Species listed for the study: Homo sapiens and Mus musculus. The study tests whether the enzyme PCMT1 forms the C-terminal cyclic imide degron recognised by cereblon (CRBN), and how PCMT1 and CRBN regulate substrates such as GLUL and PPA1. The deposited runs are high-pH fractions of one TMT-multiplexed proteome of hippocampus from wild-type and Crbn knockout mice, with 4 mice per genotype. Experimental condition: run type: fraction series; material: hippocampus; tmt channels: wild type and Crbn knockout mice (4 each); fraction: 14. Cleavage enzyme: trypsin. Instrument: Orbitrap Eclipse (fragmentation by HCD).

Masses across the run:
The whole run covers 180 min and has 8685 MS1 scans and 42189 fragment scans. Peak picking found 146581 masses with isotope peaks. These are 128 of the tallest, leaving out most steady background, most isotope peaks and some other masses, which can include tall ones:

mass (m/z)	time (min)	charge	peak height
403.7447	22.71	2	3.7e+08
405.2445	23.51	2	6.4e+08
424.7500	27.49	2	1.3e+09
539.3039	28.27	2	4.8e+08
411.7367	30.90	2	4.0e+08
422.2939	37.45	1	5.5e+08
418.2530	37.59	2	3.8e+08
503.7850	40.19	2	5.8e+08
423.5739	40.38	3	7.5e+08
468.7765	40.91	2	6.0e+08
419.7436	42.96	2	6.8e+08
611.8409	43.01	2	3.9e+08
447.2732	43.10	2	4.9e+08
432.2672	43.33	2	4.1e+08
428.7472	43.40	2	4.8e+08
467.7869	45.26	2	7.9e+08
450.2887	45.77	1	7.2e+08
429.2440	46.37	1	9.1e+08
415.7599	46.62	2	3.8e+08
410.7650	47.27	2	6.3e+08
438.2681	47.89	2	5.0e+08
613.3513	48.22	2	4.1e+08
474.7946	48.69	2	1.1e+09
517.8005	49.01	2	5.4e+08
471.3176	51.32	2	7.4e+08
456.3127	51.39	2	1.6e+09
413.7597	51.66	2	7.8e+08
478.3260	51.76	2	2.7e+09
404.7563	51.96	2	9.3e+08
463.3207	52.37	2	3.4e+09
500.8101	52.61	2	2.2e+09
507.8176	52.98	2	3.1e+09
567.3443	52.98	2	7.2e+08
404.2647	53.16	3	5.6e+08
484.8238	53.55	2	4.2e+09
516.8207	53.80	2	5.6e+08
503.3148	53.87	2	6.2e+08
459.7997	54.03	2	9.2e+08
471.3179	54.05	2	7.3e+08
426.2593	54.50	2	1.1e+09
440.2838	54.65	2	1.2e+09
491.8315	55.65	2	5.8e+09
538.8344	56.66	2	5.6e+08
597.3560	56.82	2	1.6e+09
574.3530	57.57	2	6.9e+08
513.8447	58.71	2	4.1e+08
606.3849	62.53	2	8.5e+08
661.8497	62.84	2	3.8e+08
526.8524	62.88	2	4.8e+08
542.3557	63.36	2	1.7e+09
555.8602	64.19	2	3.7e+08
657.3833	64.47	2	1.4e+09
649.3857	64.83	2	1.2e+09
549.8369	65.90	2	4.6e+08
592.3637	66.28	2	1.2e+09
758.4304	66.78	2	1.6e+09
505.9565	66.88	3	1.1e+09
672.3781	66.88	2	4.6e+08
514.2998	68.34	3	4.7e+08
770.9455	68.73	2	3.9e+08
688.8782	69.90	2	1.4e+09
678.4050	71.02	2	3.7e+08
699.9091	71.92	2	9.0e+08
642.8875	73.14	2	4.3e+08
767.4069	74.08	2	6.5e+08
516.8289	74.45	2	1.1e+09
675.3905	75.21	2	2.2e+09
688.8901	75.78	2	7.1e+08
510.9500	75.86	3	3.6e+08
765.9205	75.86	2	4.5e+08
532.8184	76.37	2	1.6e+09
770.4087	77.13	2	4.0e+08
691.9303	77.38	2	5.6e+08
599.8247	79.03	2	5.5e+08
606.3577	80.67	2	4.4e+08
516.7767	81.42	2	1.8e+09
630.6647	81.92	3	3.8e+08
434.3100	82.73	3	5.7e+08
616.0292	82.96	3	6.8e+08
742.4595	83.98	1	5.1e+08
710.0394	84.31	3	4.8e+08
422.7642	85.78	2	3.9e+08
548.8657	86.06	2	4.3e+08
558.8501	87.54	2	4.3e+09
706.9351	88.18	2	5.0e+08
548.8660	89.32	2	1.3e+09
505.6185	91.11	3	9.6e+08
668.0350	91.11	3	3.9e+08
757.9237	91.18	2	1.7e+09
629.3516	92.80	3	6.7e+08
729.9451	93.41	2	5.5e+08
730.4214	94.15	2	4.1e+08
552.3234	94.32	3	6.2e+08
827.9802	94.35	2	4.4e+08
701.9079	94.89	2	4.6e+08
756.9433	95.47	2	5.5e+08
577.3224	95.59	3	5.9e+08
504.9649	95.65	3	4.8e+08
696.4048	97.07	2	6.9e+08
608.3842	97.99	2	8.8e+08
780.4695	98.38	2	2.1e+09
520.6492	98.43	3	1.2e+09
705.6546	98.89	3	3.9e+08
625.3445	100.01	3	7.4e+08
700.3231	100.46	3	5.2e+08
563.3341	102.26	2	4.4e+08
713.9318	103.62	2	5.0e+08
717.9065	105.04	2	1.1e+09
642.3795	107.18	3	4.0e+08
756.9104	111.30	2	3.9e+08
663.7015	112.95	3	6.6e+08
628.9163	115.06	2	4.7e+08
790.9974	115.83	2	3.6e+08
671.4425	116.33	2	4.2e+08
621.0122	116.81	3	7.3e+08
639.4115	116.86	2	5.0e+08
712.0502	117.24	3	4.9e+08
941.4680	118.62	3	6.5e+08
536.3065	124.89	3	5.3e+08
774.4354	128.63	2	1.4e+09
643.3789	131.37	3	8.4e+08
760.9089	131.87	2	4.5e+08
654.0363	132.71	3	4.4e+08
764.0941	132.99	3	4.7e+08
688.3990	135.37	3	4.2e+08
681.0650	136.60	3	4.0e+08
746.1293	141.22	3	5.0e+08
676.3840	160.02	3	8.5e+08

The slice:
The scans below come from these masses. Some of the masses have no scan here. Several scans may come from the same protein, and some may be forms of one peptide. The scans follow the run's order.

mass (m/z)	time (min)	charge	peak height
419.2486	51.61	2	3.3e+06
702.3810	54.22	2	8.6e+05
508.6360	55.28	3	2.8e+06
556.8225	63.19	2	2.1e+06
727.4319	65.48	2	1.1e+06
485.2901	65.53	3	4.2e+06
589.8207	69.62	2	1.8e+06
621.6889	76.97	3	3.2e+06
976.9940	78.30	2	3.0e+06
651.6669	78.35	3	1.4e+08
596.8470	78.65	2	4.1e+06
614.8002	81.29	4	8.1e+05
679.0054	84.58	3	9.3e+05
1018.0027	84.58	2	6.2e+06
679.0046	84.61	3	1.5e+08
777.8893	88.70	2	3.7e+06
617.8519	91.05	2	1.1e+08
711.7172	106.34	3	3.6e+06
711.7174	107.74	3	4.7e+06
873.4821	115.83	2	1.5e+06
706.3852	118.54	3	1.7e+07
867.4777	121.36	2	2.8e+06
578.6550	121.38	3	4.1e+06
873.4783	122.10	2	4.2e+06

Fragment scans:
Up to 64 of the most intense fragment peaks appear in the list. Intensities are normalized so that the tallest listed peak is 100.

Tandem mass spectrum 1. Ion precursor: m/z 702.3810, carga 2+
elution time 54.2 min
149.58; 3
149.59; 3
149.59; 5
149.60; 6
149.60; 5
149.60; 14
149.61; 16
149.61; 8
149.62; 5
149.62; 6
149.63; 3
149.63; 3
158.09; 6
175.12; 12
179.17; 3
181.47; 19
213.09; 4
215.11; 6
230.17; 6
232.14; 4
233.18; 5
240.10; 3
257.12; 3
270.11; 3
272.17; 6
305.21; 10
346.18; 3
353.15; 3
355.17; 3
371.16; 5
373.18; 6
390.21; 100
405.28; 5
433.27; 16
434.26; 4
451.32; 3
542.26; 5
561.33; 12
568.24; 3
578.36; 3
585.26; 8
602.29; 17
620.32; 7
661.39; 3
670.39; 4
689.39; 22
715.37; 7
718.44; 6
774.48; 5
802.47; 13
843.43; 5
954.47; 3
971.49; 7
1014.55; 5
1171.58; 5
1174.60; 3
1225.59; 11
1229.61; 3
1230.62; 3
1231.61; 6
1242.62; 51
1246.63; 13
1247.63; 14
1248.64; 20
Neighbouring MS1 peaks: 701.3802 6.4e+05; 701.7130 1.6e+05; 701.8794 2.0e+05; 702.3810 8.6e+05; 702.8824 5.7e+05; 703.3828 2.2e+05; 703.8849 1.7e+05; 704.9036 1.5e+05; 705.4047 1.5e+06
Interpreted peaks:
| m/z | ion |
|---|---|
| 175.12 | y1 +R |
| 232.14 | y2 +G |
| 390.21 | y4 +GT |
| 602.29 | y6 +PD |
| 715.37 | y7 +L |
| 843.43 | y8 +Q |
| 971.49 | y9 +Q |
| 433.27 | b1 +[TMTpro]-Q |
| 561.33 | b2 +Q |
| 689.39 | b3 +Q |
| 802.47 | b4 +L |
| 1014.55 | b6 +PD |
| 158.09 | y1-NH3 |
| 215.11 | y2-NH3 |
| 373.18 | y4-NH3 |
| 585.26 | y6-NH3 |
| 954.47 | y9-NH3 |
| 405.28 | a1 |
| 661.39 | a3 |
| 774.48 | a4 |
| 213.09 | int. PD |
| 257.12 | int. QQ |
| 270.11 | int. PDG |
| 371.16 | int. PDGT |
| 305.21 | whole tag |
Interpretation: [TMTpro]-QQQLPDGTGR - very strong, 99%

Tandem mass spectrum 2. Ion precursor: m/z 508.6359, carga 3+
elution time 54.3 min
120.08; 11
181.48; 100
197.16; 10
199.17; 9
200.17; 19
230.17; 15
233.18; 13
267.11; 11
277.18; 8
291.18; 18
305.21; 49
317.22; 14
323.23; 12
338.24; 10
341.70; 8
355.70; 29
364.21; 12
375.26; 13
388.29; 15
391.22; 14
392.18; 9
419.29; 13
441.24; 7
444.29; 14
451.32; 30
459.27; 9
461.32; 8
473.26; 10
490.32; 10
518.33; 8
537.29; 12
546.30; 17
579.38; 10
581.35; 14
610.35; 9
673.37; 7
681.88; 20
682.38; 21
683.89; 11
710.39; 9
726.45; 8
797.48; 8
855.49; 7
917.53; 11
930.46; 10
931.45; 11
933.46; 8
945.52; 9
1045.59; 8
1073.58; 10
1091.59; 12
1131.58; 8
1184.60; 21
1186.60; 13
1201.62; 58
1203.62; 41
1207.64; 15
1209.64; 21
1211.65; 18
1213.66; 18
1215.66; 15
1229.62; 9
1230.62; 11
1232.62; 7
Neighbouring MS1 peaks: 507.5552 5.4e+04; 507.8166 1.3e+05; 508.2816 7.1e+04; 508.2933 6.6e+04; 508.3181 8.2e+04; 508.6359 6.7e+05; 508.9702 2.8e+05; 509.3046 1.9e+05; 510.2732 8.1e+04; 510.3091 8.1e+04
Interpreted peaks:
| m/z | ion |
|---|---|
| 451.32 | y1 +K[TMTpro] |
| 579.38 | y2 +Q |
| 726.45 | y3 +F |
| 797.48 | y4 +A |
| 461.32 | b1 +[TMTpro]-R |
| 364.21 | b3²⁺ +HE |
| 945.52 | b5 +AF |
| 473.26 | b5²⁺ |
| 1073.58 | b6 +Q |
| 537.29 | b6²⁺ |
| 581.35 | b2-NH3 |
| 291.18 | b2-NH3²⁺ |
| 710.39 | b3-NH3 |
| 355.70 | b3-NH3²⁺ |
| 391.22 | b4-NH3²⁺ |
| 917.53 | a5 |
| 1045.59 | a6 |
| 120.08 | Imm-F |
| 305.21 | whole tag |
Interpretation: [TMTpro]-RHEAFQK[TMTpro] - very strong, 99%

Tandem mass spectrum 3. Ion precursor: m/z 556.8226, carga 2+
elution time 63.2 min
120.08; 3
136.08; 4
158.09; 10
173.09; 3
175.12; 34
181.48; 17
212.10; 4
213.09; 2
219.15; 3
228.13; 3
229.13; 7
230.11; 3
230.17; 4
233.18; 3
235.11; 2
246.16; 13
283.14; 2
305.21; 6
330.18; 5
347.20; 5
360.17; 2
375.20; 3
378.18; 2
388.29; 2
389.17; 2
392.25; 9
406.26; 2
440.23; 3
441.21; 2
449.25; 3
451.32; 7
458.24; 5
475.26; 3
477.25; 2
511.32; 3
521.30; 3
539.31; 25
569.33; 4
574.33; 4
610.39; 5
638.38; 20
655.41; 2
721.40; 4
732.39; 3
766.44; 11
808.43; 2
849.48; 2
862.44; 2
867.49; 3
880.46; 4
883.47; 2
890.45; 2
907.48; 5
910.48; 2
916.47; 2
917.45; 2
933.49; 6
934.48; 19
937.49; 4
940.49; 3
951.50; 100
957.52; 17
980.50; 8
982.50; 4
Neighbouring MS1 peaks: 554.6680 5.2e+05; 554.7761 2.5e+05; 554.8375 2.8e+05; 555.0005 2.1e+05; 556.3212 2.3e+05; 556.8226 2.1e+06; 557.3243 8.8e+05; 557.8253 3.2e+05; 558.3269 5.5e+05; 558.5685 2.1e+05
Interpreted peaks:
| m/z | ion |
|---|---|
| 175.12 | y1 +R |
| 246.16 | y2 +A |
| 347.20 | y3 +T |
| 475.26 | y4 +Q |
| 574.33 | y5 +V |
| 721.40 | y6 +F |
| 392.25 | b1 +[TMTpro]-S |
| 539.31 | b2 +F |
| 638.38 | b3 +V |
| 766.44 | b4 +Q |
| 867.49 | b5 +T |
| 158.09 | y1-NH3 |
| 229.13 | y2-NH3 |
| 330.18 | y3-NH3 |
| 458.24 | y4-NH3 |
| 521.30 | b2-H2O |
| 849.48 | b5-H2O |
| 511.32 | a2 |
| 610.39 | a3 |
| 375.20 | int. FVQ |
| 120.08 | Imm-F |
| 305.21 | whole tag |
Interpretation: [TMTpro]-SFVQTAR - very strong, 99%

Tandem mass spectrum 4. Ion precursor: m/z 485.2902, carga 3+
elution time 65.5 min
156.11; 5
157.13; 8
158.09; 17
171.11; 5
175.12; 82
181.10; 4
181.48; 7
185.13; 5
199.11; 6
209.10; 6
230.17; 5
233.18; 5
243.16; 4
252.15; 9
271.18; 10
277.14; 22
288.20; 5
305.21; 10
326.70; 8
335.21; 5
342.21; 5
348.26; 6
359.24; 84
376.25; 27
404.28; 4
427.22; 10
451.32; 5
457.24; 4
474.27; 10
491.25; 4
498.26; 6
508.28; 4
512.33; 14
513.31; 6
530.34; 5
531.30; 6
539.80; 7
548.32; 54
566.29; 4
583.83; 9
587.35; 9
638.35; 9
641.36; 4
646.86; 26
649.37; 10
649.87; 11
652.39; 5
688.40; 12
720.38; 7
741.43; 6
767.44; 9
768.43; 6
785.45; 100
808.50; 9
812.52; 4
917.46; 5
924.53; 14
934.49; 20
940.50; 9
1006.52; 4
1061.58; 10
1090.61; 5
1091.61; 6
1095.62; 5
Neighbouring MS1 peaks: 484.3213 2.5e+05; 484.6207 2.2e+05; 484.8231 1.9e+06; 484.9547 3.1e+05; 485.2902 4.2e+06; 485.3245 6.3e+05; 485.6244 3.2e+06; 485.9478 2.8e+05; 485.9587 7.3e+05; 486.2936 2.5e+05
Interpreted peaks:
| m/z | ion |
|---|---|
| 175.12 | y1 +R |
| 288.20 | y2 +L |
| 359.24 | y3 +A |
| 474.27 | y4 +D |
| 587.35 | y5 +L |
| 688.40 | y6 +T |
| 785.45 | y7 +P |
| 539.80 | y9²⁺ +HR |
| 376.25 | b1 +[TMTpro]-A |
| 513.31 | b2 +H |
| 335.21 | b3²⁺ +R |
| 1095.62 | b7 |
| 548.32 | b7²⁺ |
| 583.83 | b8²⁺ +A |
| 158.09 | y1-NH3 |
| 271.18 | y2-NH3 |
| 342.21 | y3-NH3 |
| 457.24 | y4-NH3 |
| 767.44 | y7-H2O |
| 768.43 | y7-NH3 |
| 924.53 | y8-NH3 |
| 1061.58 | y9-NH3 |
| 531.30 | y9-NH3²⁺ |
| 652.39 | b3-NH3 |
| 326.70 | b3-NH3²⁺ |
| 348.26 | a1 |
| 157.13 | int. AL-CO |
| 171.11 | int. PT-CO |
| 181.10 | int. PT-H2O |
| 185.13 | int. AL |
| 199.11 | int. PT |
| 427.22 | int. PTLD |
| 498.26 | int. PTLDA |
| 305.21 | whole tag |
Interpretation: [TMTpro]-AHRPTLDALR - very strong, 99%

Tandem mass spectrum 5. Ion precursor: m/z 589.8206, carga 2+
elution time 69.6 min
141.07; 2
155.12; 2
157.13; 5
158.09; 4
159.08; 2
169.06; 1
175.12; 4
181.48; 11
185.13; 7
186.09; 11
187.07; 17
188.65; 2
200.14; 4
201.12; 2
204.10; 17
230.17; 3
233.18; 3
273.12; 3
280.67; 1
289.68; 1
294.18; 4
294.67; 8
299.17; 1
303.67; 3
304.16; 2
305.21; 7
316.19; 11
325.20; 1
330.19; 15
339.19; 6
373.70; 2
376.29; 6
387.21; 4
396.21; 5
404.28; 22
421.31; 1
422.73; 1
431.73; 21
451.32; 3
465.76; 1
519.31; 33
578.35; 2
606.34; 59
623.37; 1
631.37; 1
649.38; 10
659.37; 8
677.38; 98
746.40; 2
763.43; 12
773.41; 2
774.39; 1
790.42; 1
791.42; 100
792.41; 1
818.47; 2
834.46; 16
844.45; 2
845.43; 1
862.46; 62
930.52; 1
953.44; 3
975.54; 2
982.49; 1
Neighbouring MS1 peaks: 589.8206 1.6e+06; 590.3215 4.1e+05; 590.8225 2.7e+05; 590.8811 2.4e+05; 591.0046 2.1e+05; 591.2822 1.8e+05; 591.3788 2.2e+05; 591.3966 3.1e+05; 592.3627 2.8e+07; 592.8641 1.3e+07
Interpreted peaks:
| m/z | ion |
|---|---|
| 204.10 | y2 +AN |
| 404.28 | b1 +[TMTpro]-V |
| 519.31 | b2 +D |
| 606.34 | b3 +S |
| 677.38 | b4 +A |
| 791.42 | b5 +N |
| 862.46 | b6 +A |
| 975.54 | b7 +L |
| 186.09 | y2-H2O |
| 187.07 | y2-NH3 |
| 299.17 | y3-H2O |
| 659.37 | b4-H2O |
| 773.41 | b5-H2O |
| 774.39 | b5-NH3 |
| 844.45 | b6-H2O |
| 845.43 | b6-NH3 |
| 376.29 | a1 |
| 578.35 | a3 |
| 649.38 | a4 |
| 763.43 | a5 |
| 834.46 | a6 |
| 141.07 | int. SA-H2O |
| 157.13 | int. AL-CO |
| 159.08 | int. SA |
| 185.13 | int. AL |
| 273.12 | int. SAN |
| 305.21 | whole tag |
Interpretation: [TMTpro]-VDSANALAN - very strong, 99%

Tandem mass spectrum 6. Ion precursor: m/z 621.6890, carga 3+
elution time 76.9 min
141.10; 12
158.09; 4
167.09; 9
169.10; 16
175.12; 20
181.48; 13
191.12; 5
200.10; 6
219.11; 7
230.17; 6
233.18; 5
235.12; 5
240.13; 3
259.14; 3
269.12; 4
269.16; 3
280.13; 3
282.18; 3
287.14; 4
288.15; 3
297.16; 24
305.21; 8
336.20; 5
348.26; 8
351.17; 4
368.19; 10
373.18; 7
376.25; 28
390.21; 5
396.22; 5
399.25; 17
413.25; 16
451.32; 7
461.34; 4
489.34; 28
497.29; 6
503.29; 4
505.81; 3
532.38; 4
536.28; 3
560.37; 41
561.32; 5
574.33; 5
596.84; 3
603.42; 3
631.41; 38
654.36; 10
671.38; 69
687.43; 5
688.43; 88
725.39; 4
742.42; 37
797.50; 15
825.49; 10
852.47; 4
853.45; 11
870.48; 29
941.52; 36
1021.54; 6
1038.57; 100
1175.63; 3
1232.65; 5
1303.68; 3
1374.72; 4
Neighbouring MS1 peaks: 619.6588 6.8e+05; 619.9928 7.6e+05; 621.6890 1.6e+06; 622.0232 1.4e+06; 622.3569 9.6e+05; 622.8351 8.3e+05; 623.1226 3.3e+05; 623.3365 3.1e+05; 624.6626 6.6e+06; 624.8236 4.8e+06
Interpreted peaks:
| m/z | ion |
|---|---|
| 175.12 | y1 +R |
| 390.21 | y3 +NT |
| 503.29 | y4 +I |
| 574.33 | y5 +A |
| 671.38 | y6 +P |
| 336.20 | y6²⁺ |
| 742.42 | y7 +A |
| 870.48 | y8 +Q |
| 941.52 | y9 +A |
| 1038.57 | y10 +P |
| 1175.63 | y11 +H |
| 1232.65 | y12 +G |
| 1303.68 | y13 +A |
| 1374.72 | y14 +A |
| 376.25 | b1 +[TMTpro]-A |
| 489.34 | b2 +L |
| 560.37 | b3 +A |
| 631.41 | b4 +A |
| 688.43 | b5 +G |
| 825.49 | b6 +H |
| 413.25 | b6²⁺ |
| 497.29 | b8²⁺ +PA |
| 561.32 | b9²⁺ +Q |
| 596.84 | b10²⁺ +A |
| 158.09 | y1-NH3 |
| 259.14 | y2-NH3 |
| 373.18 | y3-NH3 |
| 654.36 | y6-NH3 |
| 725.39 | y7-NH3 |
| 852.47 | y8-H2O |
| 853.45 | y8-NH3 |
| 1021.54 | y10-NH3 |
| 348.26 | a1 |
| 461.34 | a2 |
| 532.38 | a3 |
| 603.42 | a4 |
| 797.50 | a6 |
| 141.10 | int. PA-CO |
| 169.10 | int. PA |
| 200.10 | int. AQ |
| 235.12 | int. HP |
| 240.13 | int. APA |
| 282.18 | int. PAI |
| 297.16 | int. PAQ |
| 368.19 | int. PAQA |
| 396.22 | int. PAIN |
| 536.28 | int. PAQAPA |
| 305.21 | whole tag |
Interpretation: [TMTpro]-ALAAGHPAQAPAINTR - very strong, 99%

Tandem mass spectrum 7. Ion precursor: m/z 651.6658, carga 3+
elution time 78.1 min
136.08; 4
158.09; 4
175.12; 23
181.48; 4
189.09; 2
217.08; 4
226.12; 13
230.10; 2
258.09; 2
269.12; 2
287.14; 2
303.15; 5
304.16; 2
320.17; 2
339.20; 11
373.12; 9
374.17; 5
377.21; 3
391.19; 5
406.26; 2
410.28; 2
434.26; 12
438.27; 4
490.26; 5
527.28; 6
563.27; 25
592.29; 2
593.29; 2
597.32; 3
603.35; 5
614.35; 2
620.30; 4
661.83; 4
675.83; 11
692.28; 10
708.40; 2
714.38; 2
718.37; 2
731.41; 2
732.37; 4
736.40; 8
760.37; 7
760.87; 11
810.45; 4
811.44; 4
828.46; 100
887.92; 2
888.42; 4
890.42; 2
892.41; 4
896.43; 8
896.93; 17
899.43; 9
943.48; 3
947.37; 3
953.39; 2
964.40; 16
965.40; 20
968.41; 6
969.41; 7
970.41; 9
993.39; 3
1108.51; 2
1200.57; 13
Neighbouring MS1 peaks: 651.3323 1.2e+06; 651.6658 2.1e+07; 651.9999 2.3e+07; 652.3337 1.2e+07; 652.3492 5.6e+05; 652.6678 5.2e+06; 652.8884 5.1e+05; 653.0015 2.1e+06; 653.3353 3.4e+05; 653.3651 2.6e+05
Interpreted peaks:
| m/z | ion |
|---|---|
| 175.12 | y1 +R |
| 304.16 | y2 +E |
| 391.19 | y3 +S |
| 490.26 | y4 +V |
| 603.35 | y5 +L |
| 731.41 | y6 +Q |
| 828.46 | y7 +P |
| 943.48 | y8 +D |
| 1200.57 | y10 +PC[Carbamidomethyl] |
| 760.37 | y12²⁺ +YR |
| 434.26 | b1 +[TMTpro]-E |
| 597.32 | b2 +Y |
| 377.21 | b3²⁺ +R |
| 563.27 | b6²⁺ +PC[Carbamidomethyl]D |
| 675.83 | b8²⁺ +PQ |
| 732.37 | b9²⁺ +L |
| 158.09 | y1-NH3 |
| 287.14 | y2-NH3 |
| 374.17 | y3-NH3 |
| 714.38 | y6-NH3 |
| 810.45 | y7-H2O |
| 811.44 | y7-NH3 |
| 736.40 | b3-NH3 |
| 1108.51 | b6-NH3 |
| 406.26 | a1 |
| 189.09 | int. SE-CO |
| 217.08 | int. SE |
| 226.12 | int. PQ |
| 230.10 | int. PC[Carbamidomethyl]-CO |
| 258.09 | int. PC[Carbamidomethyl] |
| 320.17 | int. YR |
| 339.20 | int. PQL |
| 373.12 | int. PC[Carbamidomethyl]D |
| 438.27 | int. PQLV |
| 136.08 | Imm-Y |
| 760.87 | y12²⁺ M+1 |
Interpretation: [TMTpro]-EYRPC[Carbamidomethyl]DPQLVSER - very strong, 99%

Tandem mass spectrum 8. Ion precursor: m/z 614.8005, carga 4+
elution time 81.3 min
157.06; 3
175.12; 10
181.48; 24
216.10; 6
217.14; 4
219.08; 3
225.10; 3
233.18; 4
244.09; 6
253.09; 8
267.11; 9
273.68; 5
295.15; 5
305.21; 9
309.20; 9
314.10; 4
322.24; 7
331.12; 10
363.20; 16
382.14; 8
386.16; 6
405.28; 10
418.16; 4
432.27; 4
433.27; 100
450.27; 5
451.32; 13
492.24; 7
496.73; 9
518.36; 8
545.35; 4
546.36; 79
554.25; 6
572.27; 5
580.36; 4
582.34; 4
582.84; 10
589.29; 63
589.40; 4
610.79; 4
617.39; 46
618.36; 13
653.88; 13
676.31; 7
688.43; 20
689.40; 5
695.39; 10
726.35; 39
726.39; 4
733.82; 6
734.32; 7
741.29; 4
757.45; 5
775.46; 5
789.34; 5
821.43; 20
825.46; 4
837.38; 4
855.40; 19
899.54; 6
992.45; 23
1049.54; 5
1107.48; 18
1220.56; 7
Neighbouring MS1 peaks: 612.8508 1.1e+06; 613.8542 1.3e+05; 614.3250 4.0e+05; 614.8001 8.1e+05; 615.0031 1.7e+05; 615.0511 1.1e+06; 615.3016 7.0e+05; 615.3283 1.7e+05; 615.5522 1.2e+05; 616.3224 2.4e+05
Interpreted peaks:
| m/z | ion |
|---|---|
| 175.12 | y1 +R |
| 363.20 | y3 +ST |
| 492.24 | y4 +E |
| 589.29 | y5 +P |
| 295.15 | y5²⁺ |
| 726.35 | y6 +H |
| 855.40 | y7 +E |
| 992.45 | y8 +H |
| 496.73 | y8²⁺ |
| 1107.48 | y9 +D |
| 554.25 | y9²⁺ |
| 1220.56 | y10 +I |
| 610.79 | y10²⁺ |
| 676.31 | y11²⁺ +M |
| 733.82 | y12²⁺ +D |
| 433.27 | b1 +[TMTpro]-Q |
| 546.36 | b2 +L |
| 617.39 | b3 +A |
| 688.43 | b4 +A |
| 775.46 | b5 +S |
| 572.27 | y5-NH3 |
| 837.38 | y7-H2O |
| 789.34 | y13-NH3²⁺ |
| 757.45 | b5-H2O |
| 405.28 | a1 |
| 518.36 | a2 |
| 589.40 | a3 |
| 216.10 | int. SQ |
| 225.10 | int. DH-CO |
| 244.09 | int. QD |
| 253.09 | int. DH |
| 267.11 | int. HE |
| 331.12 | int. SQD |
| 382.14 | int. DHE |
| 418.16 | int. SSQD |
| 305.21 | whole tag |
| 734.32 | y12²⁺ M+1 |
Interpretation: [TMTpro]-QLAASSQDMIDHEHPESTR - very strong, 99%

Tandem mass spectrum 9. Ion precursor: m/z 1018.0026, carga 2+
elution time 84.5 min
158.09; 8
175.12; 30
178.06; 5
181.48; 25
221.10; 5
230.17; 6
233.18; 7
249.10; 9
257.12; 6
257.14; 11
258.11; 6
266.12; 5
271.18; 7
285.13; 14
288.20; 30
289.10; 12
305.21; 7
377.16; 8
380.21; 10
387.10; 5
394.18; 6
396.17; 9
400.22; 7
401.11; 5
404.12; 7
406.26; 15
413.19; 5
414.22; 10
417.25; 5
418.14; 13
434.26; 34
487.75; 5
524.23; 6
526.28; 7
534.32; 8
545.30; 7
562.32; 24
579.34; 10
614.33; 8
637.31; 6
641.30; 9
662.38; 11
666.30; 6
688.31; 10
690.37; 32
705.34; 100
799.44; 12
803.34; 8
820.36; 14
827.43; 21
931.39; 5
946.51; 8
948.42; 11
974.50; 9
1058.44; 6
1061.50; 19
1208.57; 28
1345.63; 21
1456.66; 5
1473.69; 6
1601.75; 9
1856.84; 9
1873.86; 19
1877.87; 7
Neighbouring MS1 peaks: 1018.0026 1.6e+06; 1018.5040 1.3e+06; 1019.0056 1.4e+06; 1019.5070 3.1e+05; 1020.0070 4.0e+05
Interpreted peaks:
| m/z | ion |
|---|---|
| 175.12 | y1 +R |
| 288.20 | y2 +L |
| 417.25 | y3 +E |
| 545.30 | y4 +Q |
| 705.34 | y5 +C[Carbamidomethyl] |
| 820.36 | y6 +D |
| 948.42 | y7 +Q |
| 1061.50 | y8 +L |
| 1208.57 | y9 +F |
| 1345.63 | y10 +H |
| 1473.69 | y11 +Q |
| 1601.75 | y12 +Q |
| 434.26 | b1 +[TMTpro]-E |
| 562.32 | b2 +Q |
| 690.37 | b3 +Q |
| 827.43 | b4 +H |
| 974.50 | b5 +F |
| 158.09 | y1-NH3 |
| 271.18 | y2-NH3 |
| 400.22 | y3-NH3 |
| 688.31 | y5-NH3 |
| 803.34 | y6-NH3 |
| 931.39 | y7-NH3 |
| 1456.66 | y11-NH3 |
| 406.26 | a1 |
| 534.32 | a2 |
| 662.38 | a3 |
| 799.44 | a4 |
| 946.51 | a5 |
| 257.12 | int. QQ |
| 257.14 | int. HF-CO |
| 258.11 | int. QE |
| 266.12 | int. QH |
| 285.13 | int. HF |
| 289.10 | int. C[Carbamidomethyl]Q |
| 394.18 | int. QQH |
| 404.12 | int. QDC[Carbamidomethyl] |
| 413.19 | int. QHF |
| 418.14 | int. C[Carbamidomethyl]QE |
| 526.28 | int. QHFL |
| 305.21 | whole tag |
Interpretation: [TMTpro]-EQQHFLQDC[Carbamidomethyl]QELR - very strong, 99%

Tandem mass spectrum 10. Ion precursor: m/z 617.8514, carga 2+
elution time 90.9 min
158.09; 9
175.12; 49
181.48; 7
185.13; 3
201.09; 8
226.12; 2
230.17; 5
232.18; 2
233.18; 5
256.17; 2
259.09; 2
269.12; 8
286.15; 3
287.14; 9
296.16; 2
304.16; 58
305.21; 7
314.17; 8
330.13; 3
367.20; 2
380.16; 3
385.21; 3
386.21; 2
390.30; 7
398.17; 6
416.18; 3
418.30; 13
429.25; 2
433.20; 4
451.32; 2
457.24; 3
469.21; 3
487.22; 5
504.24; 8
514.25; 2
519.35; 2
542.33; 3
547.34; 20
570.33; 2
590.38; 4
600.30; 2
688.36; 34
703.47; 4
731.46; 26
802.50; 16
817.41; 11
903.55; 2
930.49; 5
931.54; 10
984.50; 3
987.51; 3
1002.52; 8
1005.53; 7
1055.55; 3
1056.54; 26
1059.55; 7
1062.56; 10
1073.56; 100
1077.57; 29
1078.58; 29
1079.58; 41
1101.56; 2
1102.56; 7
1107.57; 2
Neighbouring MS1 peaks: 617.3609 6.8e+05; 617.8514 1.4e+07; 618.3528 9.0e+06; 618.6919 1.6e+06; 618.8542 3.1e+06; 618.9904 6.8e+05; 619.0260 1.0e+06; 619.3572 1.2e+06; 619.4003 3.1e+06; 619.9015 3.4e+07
Interpreted peaks:
| m/z | ion |
|---|---|
| 175.12 | y1 +R |
| 304.16 | y2 +E |
| 433.20 | y3 +E |
| 504.24 | y4 +A |
| 688.36 | y6 +AL |
| 817.41 | y7 +E |
| 418.30 | b1 +[TMTpro]-L |
| 547.34 | b2 +E |
| 731.46 | b4 +AL |
| 802.50 | b5 +A |
| 931.54 | b6 +E |
| 158.09 | y1-NH3 |
| 286.15 | y2-H2O |
| 287.14 | y2-NH3 |
| 416.18 | y3-NH3 |
| 487.22 | y4-NH3 |
| 600.30 | y5-NH3 |
| 390.30 | a1 |
| 519.35 | a2 |
| 590.38 | a3 |
| 703.47 | a4 |
| 903.55 | a6 |
| 185.13 | int. AL |
| 201.09 | int. EA |
| 256.17 | int. ALA |
| 259.09 | int. EE |
| 296.16 | int. EAL-H2O |
| 314.17 | int. EAL |
| 330.13 | int. AEE |
| 385.21 | int. EALA |
| 305.21 | whole tag |
Interpretation: [TMTpro]-LEALAEER - very strong, 99%

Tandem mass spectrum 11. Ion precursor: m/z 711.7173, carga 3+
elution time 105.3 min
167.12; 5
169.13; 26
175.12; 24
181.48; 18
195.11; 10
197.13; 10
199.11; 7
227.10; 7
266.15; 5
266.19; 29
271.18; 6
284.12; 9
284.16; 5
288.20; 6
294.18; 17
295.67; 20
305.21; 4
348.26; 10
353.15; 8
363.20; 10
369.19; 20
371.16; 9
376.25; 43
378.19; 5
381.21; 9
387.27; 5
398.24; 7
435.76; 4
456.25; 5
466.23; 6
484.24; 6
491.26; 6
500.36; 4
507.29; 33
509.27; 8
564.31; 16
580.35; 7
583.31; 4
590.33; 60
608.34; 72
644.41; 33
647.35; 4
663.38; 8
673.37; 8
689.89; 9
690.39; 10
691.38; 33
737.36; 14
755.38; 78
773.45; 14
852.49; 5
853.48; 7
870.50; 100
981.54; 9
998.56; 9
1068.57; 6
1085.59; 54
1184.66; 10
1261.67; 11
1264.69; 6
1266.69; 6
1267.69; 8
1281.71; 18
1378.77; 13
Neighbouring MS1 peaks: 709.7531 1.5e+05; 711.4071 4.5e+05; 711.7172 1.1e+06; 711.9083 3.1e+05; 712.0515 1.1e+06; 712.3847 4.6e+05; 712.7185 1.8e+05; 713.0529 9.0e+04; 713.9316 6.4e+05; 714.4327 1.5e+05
Interpreted peaks:
| m/z | ion |
|---|---|
| 175.12 | y1 +R |
| 288.20 | y2 +L |
| 387.27 | y3 +V |
| 500.36 | y4 +I |
| 644.41 | y6 +GS |
| 773.45 | y7 +E |
| 870.50 | y8 +P |
| 435.76 | y8²⁺ |
| 998.56 | y9 +Q |
| 1085.59 | y10 +S |
| 1184.66 | y11 +V |
| 1281.71 | y12 +P |
| 1378.77 | y13 +P |
| 689.89 | y13²⁺ |
| 509.27 | y14³⁺ +M[Oxidation] |
| 376.25 | b1 +[TMTpro]-A |
| 507.29 | b2 +M |
| 608.34 | b3 +T |
| 755.38 | b4 +M[Oxidation] |
| 271.18 | y2-NH3 |
| 852.49 | y8-H2O |
| 853.48 | y8-NH3 |
| 981.54 | y9-NH3 |
| 1068.57 | y10-NH3 |
| 1264.69 | y12-NH3 |
| 590.33 | b3-H2O |
| 691.38 | b4-CH4SO |
| 737.36 | b4-H2O |
| 348.26 | a1 |
| 580.35 | a3 |
| 690.39 | p-CH4SO³⁺ |
| 167.12 | int. PP-CO |
| 169.13 | int. PV-CO |
| 195.11 | int. PP |
| 197.13 | int. PV |
| 199.11 | int. PE-CO |
| 227.10 | int. PE |
| 266.15 | int. PVS-H2O |
| 284.12 | int. PEG |
| 284.16 | int. PVS |
| 294.18 | int. PPV |
| 371.16 | int. PEGS |
| 381.21 | int. PPVS |
| 484.24 | int. PEGSI |
| 583.31 | int. PEGSIV |
| 305.21 | whole tag |
Interpretation: [TMTpro]-AMTM[Oxidation]PPVSQPEGSIVLR - very strong, 99%

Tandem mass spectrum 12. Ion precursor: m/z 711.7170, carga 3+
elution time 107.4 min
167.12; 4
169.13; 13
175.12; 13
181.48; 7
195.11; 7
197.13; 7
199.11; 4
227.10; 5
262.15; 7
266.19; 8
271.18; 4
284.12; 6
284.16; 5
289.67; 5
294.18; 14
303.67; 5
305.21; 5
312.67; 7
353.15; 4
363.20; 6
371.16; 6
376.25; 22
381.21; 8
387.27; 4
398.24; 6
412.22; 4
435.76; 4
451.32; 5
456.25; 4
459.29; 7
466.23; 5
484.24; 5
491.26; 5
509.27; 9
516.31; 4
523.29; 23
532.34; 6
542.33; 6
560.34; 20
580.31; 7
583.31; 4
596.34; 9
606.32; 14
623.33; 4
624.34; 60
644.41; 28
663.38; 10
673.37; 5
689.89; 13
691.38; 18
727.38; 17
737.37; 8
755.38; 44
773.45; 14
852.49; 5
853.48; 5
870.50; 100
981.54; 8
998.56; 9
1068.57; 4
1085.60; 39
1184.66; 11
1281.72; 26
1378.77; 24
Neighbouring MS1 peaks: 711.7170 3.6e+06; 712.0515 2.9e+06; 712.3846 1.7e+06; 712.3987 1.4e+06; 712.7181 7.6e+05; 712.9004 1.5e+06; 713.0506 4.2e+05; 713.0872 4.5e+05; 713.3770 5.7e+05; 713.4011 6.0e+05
Same precursor as scan 11, but 2 min later. A modification may sit on another residue here, which would move the fragments between the two sites. Shared peaks include scan 11's y8, y8²⁺, y9, y10, y11, y12, y13 and y13²⁺.
Interpreted peaks:
| m/z | ion |
|---|---|
| 175.12 | y1 +R |
| 387.27 | y3 +VL |
| 644.41 | y6 +GSI |
| 773.45 | y7 +E |
| 870.50 | y8 +P |
| 435.76 | y8²⁺ |
| 998.56 | y9 +Q |
| 1085.60 | y10 +S |
| 1184.66 | y11 +V |
| 1281.72 | y12 +P |
| 1378.77 | y13 +P |
| 689.89 | y13²⁺ |
| 376.25 | b1 +[TMTpro]-A |
| 523.29 | b2 +M[Oxidation] |
| 624.34 | b3 +T |
| 755.38 | b4 +M |
| 271.18 | y2-NH3 |
| 852.49 | y8-H2O |
| 853.48 | y8-NH3 |
| 981.54 | y9-NH3 |
| 1068.57 | y10-NH3 |
| 459.29 | b2-CH4SO |
| 560.34 | b3-CH4SO |
| 606.32 | b3-H2O |
| 691.38 | b4-CH4SO |
| 737.37 | b4-H2O |
| 596.34 | a3 |
| 727.38 | a4 |
| 167.12 | int. PP-CO |
| 169.13 | int. PV-CO |
| 195.11 | int. PP |
| 197.13 | int. PV |
| 199.11 | int. PE-CO |
| 227.10 | int. PE |
| 284.12 | int. PEG |
| 284.16 | int. PVS |
| 294.18 | int. PPV |
| 371.16 | int. PEGS |
| 381.21 | int. PPVS |
| 412.22 | int. PVSQ |
| 484.24 | int. PEGSI |
| 509.27 | int. PPVSQ |
| 583.31 | int. PEGSIV |
| 305.21 | whole tag |
Interpretation: [TMTpro]-AM[Oxidation]TMPPVSQPEGSIVLR - very strong, 99%

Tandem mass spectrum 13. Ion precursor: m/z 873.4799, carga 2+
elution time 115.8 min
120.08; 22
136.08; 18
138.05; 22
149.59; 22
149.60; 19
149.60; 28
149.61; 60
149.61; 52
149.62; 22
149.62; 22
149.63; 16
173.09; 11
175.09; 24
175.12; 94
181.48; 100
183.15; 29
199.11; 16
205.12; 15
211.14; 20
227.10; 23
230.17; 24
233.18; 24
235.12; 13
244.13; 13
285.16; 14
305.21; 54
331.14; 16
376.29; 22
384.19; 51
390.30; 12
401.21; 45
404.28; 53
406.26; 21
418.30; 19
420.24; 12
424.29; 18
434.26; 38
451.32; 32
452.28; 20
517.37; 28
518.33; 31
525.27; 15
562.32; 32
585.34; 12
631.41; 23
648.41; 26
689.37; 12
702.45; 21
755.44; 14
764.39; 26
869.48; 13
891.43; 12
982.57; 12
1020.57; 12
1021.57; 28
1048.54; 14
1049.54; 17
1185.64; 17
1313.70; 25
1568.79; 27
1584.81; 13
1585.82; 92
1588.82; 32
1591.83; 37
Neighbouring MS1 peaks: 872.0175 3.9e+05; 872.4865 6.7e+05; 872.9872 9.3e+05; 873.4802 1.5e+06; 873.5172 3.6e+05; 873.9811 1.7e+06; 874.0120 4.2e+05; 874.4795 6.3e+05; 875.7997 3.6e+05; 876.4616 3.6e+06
Interpreted peaks:
| m/z | ion |
|---|---|
| 175.12 | y1 +R |
| 401.21 | y3 +PE |
| 585.34 | y5 +AL |
| 755.44 | y7 +GL |
| 869.48 | y8 +N |
| 982.57 | y9 +L |
| 434.26 | b1 +[TMTpro]-E |
| 562.32 | b2 +Q |
| 764.39 | b3 +W[Oxidation] |
| 1048.54 | b6 +LNG |
| 384.19 | y3-NH3 |
| 406.26 | a1 |
| 285.16 | int. LNG |
| 305.21 | whole tag |
| 1049.54 | b6 M+1 |
Interpretation: [TMTpro]-EQW[Oxidation]LNGLALPER - strong, 90%

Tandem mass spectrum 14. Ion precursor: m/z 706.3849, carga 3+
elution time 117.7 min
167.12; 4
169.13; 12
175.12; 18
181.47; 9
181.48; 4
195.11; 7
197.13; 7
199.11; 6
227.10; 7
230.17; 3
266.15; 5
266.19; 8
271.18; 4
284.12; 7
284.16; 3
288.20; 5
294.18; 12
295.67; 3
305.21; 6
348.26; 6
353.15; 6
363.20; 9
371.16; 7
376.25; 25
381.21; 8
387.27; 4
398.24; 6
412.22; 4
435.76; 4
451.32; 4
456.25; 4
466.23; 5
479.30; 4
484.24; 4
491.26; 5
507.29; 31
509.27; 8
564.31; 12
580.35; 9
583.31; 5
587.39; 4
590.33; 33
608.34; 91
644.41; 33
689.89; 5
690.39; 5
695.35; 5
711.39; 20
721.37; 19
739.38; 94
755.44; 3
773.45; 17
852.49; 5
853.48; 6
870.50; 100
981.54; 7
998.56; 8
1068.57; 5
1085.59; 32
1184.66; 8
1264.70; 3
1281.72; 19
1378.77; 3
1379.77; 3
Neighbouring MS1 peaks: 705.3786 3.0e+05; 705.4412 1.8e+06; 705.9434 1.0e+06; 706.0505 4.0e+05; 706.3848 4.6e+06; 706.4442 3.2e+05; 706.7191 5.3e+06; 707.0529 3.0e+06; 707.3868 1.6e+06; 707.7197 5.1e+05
Against scan 12, this peptide measures about 16.00 Da lighter. Shared peaks include that scan's y8, y8²⁺, y9, y10, y11, y12, y13 and y13²⁺. Moved by the same mass: scan 12's b2 to 507.29, b3 to 608.34, b4 to 739.38.
Interpreted peaks:
| m/z | ion |
|---|---|
| 175.12 | y1 +R |
| 288.20 | y2 +L |
| 387.27 | y3 +V |
| 587.39 | y5 +SI |
| 644.41 | y6 +G |
| 773.45 | y7 +E |
| 870.50 | y8 +P |
| 435.76 | y8²⁺ |
| 998.56 | y9 +Q |
| 1085.59 | y10 +S |
| 1184.66 | y11 +V |
| 1281.72 | y12 +P |
| 1378.77 | y13 +P |
| 689.89 | y13²⁺ |
| 376.25 | b1 +[TMTpro]-A |
| 507.29 | b2 +M |
| 608.34 | b3 +T |
| 739.38 | b4 +M |
| 271.18 | y2-NH3 |
| 755.44 | y7-H2O |
| 852.49 | y8-H2O |
| 853.48 | y8-NH3 |
| 981.54 | y9-NH3 |
| 1068.57 | y10-NH3 |
| 1264.70 | y12-NH3 |
| 590.33 | b3-H2O |
| 721.37 | b4-H2O |
| 348.26 | a1 |
| 479.30 | a2 |
| 580.35 | a3 |
| 711.39 | a4 |
| 167.12 | int. PP-CO |
| 169.13 | int. PV-CO |
| 195.11 | int. PP |
| 197.13 | int. PV |
| 199.11 | int. PE-CO |
| 227.10 | int. PE |
| 266.15 | int. PVS-H2O |
| 284.12 | int. PEG |
| 284.16 | int. PVS |
| 294.18 | int. PPV |
| 371.16 | int. PEGS |
| 381.21 | int. PPVS |
| 412.22 | int. PVSQ |
| 484.24 | int. PEGSI |
| 509.27 | int. PPVSQ |
| 583.31 | int. PEGSIV |
| 305.21 | whole tag |
| 690.39 | y13²⁺ M+1 |
| 1379.77 | y13 M+1 |
Interpretation: [TMTpro]-AMTMPPVSQPEGSIVLR - very strong, 99%

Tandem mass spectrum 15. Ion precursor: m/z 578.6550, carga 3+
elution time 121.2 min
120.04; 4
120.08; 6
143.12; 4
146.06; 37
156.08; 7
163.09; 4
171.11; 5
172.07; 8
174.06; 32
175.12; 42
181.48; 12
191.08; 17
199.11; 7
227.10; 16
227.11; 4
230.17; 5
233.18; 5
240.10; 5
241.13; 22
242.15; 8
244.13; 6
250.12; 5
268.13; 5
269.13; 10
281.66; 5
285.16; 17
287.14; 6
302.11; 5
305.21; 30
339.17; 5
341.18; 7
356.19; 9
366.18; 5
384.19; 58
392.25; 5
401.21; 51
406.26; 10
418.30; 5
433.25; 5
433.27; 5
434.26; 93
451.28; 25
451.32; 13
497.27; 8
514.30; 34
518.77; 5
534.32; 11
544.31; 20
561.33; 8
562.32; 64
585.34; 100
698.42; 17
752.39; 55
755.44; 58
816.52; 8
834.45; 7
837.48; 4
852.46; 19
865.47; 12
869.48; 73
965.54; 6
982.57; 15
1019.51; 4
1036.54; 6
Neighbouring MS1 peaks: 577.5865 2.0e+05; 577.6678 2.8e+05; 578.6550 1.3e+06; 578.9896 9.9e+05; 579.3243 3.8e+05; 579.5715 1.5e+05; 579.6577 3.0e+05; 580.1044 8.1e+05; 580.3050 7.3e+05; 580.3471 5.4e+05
Compared with scan 13, this peptide measures about 12.00 Da lighter. Shared peaks include scan 13's b1, b2, y1, y3, y5, y7, y8 and y9. Shifted by that mass: scan 13's b3 to 752.39, b6 to 1036.54.
Interpreted peaks:
| m/z | ion |
|---|---|
| 175.12 | y1 +R |
| 401.21 | y3 +PE |
| 514.30 | y4 +L |
| 585.34 | y5 +A |
| 698.42 | y6 +L |
| 755.44 | y7 +G |
| 869.48 | y8 +N |
| 982.57 | y9 +L |
| 434.26 | b1 +[TMTpro]-E |
| 562.32 | b2 +Q |
| 752.39 | b3 +W[Trp->Kynurenin] |
| 865.47 | b4 +L |
| 1036.54 | b6 +NG |
| 287.14 | y2-NH3 |
| 384.19 | y3-NH3 |
| 497.27 | y4-NH3 |
| 852.46 | y8-NH3 |
| 965.54 | y9-NH3 |
| 544.31 | b2-H2O |
| 1019.51 | b6-NH3 |
| 406.26 | a1 |
| 534.32 | a2 |
| 837.48 | a4 |
| 143.12 | int. GL-CO |
| 171.11 | int. GL |
| 172.07 | int. NG |
| 199.11 | int. PE-CO |
| 227.10 | int. PE |
| 242.15 | int. GLA |
| 285.16 | int. LNG |
| 356.19 | int. NGLA |
| 305.21 | whole tag |
Interpretation: [TMTpro]-EQW[Trp->Kynurenin]LNGLALPER - strong, 90%

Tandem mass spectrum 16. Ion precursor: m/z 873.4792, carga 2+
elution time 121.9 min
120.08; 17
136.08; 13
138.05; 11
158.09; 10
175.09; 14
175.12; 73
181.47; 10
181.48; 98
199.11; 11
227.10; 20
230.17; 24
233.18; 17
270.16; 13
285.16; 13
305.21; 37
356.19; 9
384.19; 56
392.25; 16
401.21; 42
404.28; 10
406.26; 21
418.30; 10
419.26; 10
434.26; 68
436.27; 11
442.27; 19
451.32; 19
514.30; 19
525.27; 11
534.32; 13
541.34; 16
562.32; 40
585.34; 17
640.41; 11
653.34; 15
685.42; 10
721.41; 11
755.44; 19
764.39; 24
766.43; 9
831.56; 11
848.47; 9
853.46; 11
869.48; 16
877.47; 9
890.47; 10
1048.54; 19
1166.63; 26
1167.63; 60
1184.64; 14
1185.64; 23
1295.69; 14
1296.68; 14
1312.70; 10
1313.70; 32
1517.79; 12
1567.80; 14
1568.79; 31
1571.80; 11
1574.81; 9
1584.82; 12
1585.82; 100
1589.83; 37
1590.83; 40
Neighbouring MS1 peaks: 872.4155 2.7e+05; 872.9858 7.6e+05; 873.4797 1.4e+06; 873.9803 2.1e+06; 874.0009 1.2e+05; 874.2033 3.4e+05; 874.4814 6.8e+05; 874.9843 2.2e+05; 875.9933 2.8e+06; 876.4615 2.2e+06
Same precursor as scan 13, but 6 min later. The peaks in common include scan 13's b2, b3, b6, y1, y3, y5, y7 and y8.
Interpreted peaks:
| m/z | ion |
|---|---|
| 175.12 | y1 +R |
| 401.21 | y3 +PE |
| 514.30 | y4 +L |
| 585.34 | y5 +A |
| 755.44 | y7 +GL |
| 869.48 | y8 +N |
| 1184.64 | y10 +W[Oxidation]L |
| 1312.70 | y11 +Q |
| 434.26 | b1 +[TMTpro]-E |
| 562.32 | b2 +Q |
| 764.39 | b3 +W[Oxidation] |
| 877.47 | b4 +L |
| 1048.54 | b6 +NG |
| 158.09 | y1-NH3 |
| 384.19 | y3-NH3 |
| 1166.63 | y10-H2O |
| 406.26 | a1 |
| 534.32 | a2 |
| 285.16 | int. LNG |
| 356.19 | int. NGLA |
| 305.21 | whole tag |
Interpretation: [TMTpro]-EQW[Oxidation]LNGLALPER - strong, 90%

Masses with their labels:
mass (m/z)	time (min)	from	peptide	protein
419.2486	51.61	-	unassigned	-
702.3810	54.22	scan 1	[TMTpro]-QQQLPDGTGR	Sptbn2
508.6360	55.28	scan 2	[TMTpro]-RHEAFQK[TMTpro]	Sptbn2
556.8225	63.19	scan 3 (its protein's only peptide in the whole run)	[TMTpro]-SFVQTAR	Slc25a33 (rests on one peptide)
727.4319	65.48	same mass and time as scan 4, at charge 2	[TMTpro]-AHRPTLDALR	Sptbn2
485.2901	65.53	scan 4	[TMTpro]-AHRPTLDALR	Sptbn2
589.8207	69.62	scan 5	[TMTpro]-VDSANALAN	Sptbn2
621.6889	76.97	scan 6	[TMTpro]-ALAAGHPAQAPAINTR	Sptbn2
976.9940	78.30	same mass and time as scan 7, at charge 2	[TMTpro]-EYRPC[Carbamidomethyl]DPQLVSER	Sptbn2
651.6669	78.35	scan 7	[TMTpro]-EYRPC[Carbamidomethyl]DPQLVSER	Sptbn2
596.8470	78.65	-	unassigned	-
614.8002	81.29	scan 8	[TMTpro]-QLAASSQDMIDHEHPESTR	Sptbn2
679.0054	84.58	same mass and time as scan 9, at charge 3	[TMTpro]-EQQHFLQDC[Carbamidomethyl]QELR	Sptbn2
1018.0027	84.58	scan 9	[TMTpro]-EQQHFLQDC[Carbamidomethyl]QELR	Sptbn2
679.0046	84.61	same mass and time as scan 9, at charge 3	[TMTpro]-EQQHFLQDC[Carbamidomethyl]QELR	Sptbn2
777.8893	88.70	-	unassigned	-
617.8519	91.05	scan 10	[TMTpro]-LEALAEER	Sptbn2
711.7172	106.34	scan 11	[TMTpro]-AMTM[Oxidation]PPVSQPEGSIVLR	Sptbn2
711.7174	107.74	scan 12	[TMTpro]-AM[Oxidation]TMPPVSQPEGSIVLR	Sptbn2
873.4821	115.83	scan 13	[TMTpro]-EQW[Oxidation]LNGLALPER	Sptbn2
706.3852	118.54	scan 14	[TMTpro]-AMTMPPVSQPEGSIVLR	Sptbn2
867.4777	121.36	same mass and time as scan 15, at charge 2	[TMTpro]-EQW[Trp->Kynurenin]LNGLALPER	Sptbn2
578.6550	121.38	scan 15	[TMTpro]-EQW[Trp->Kynurenin]LNGLALPER	Sptbn2
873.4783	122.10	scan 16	[TMTpro]-EQW[Oxidation]LNGLALPER	Sptbn2

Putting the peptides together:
- Scans 1, 2, 4, 5, 6, 7, 8, 9, 10, 11, 12, 13, 14, 15 and 16: 11 peptides of Spectrin beta chain (Sptbn2, Q68FG2). These scans cover residues 603-615, 732-739, 798-807, 872-883, 1024-1039, 1279-1291, 1646-1664, 1751-1759, 1821-1830, 2054-2060 and 2352-2368 of its 2388 residues.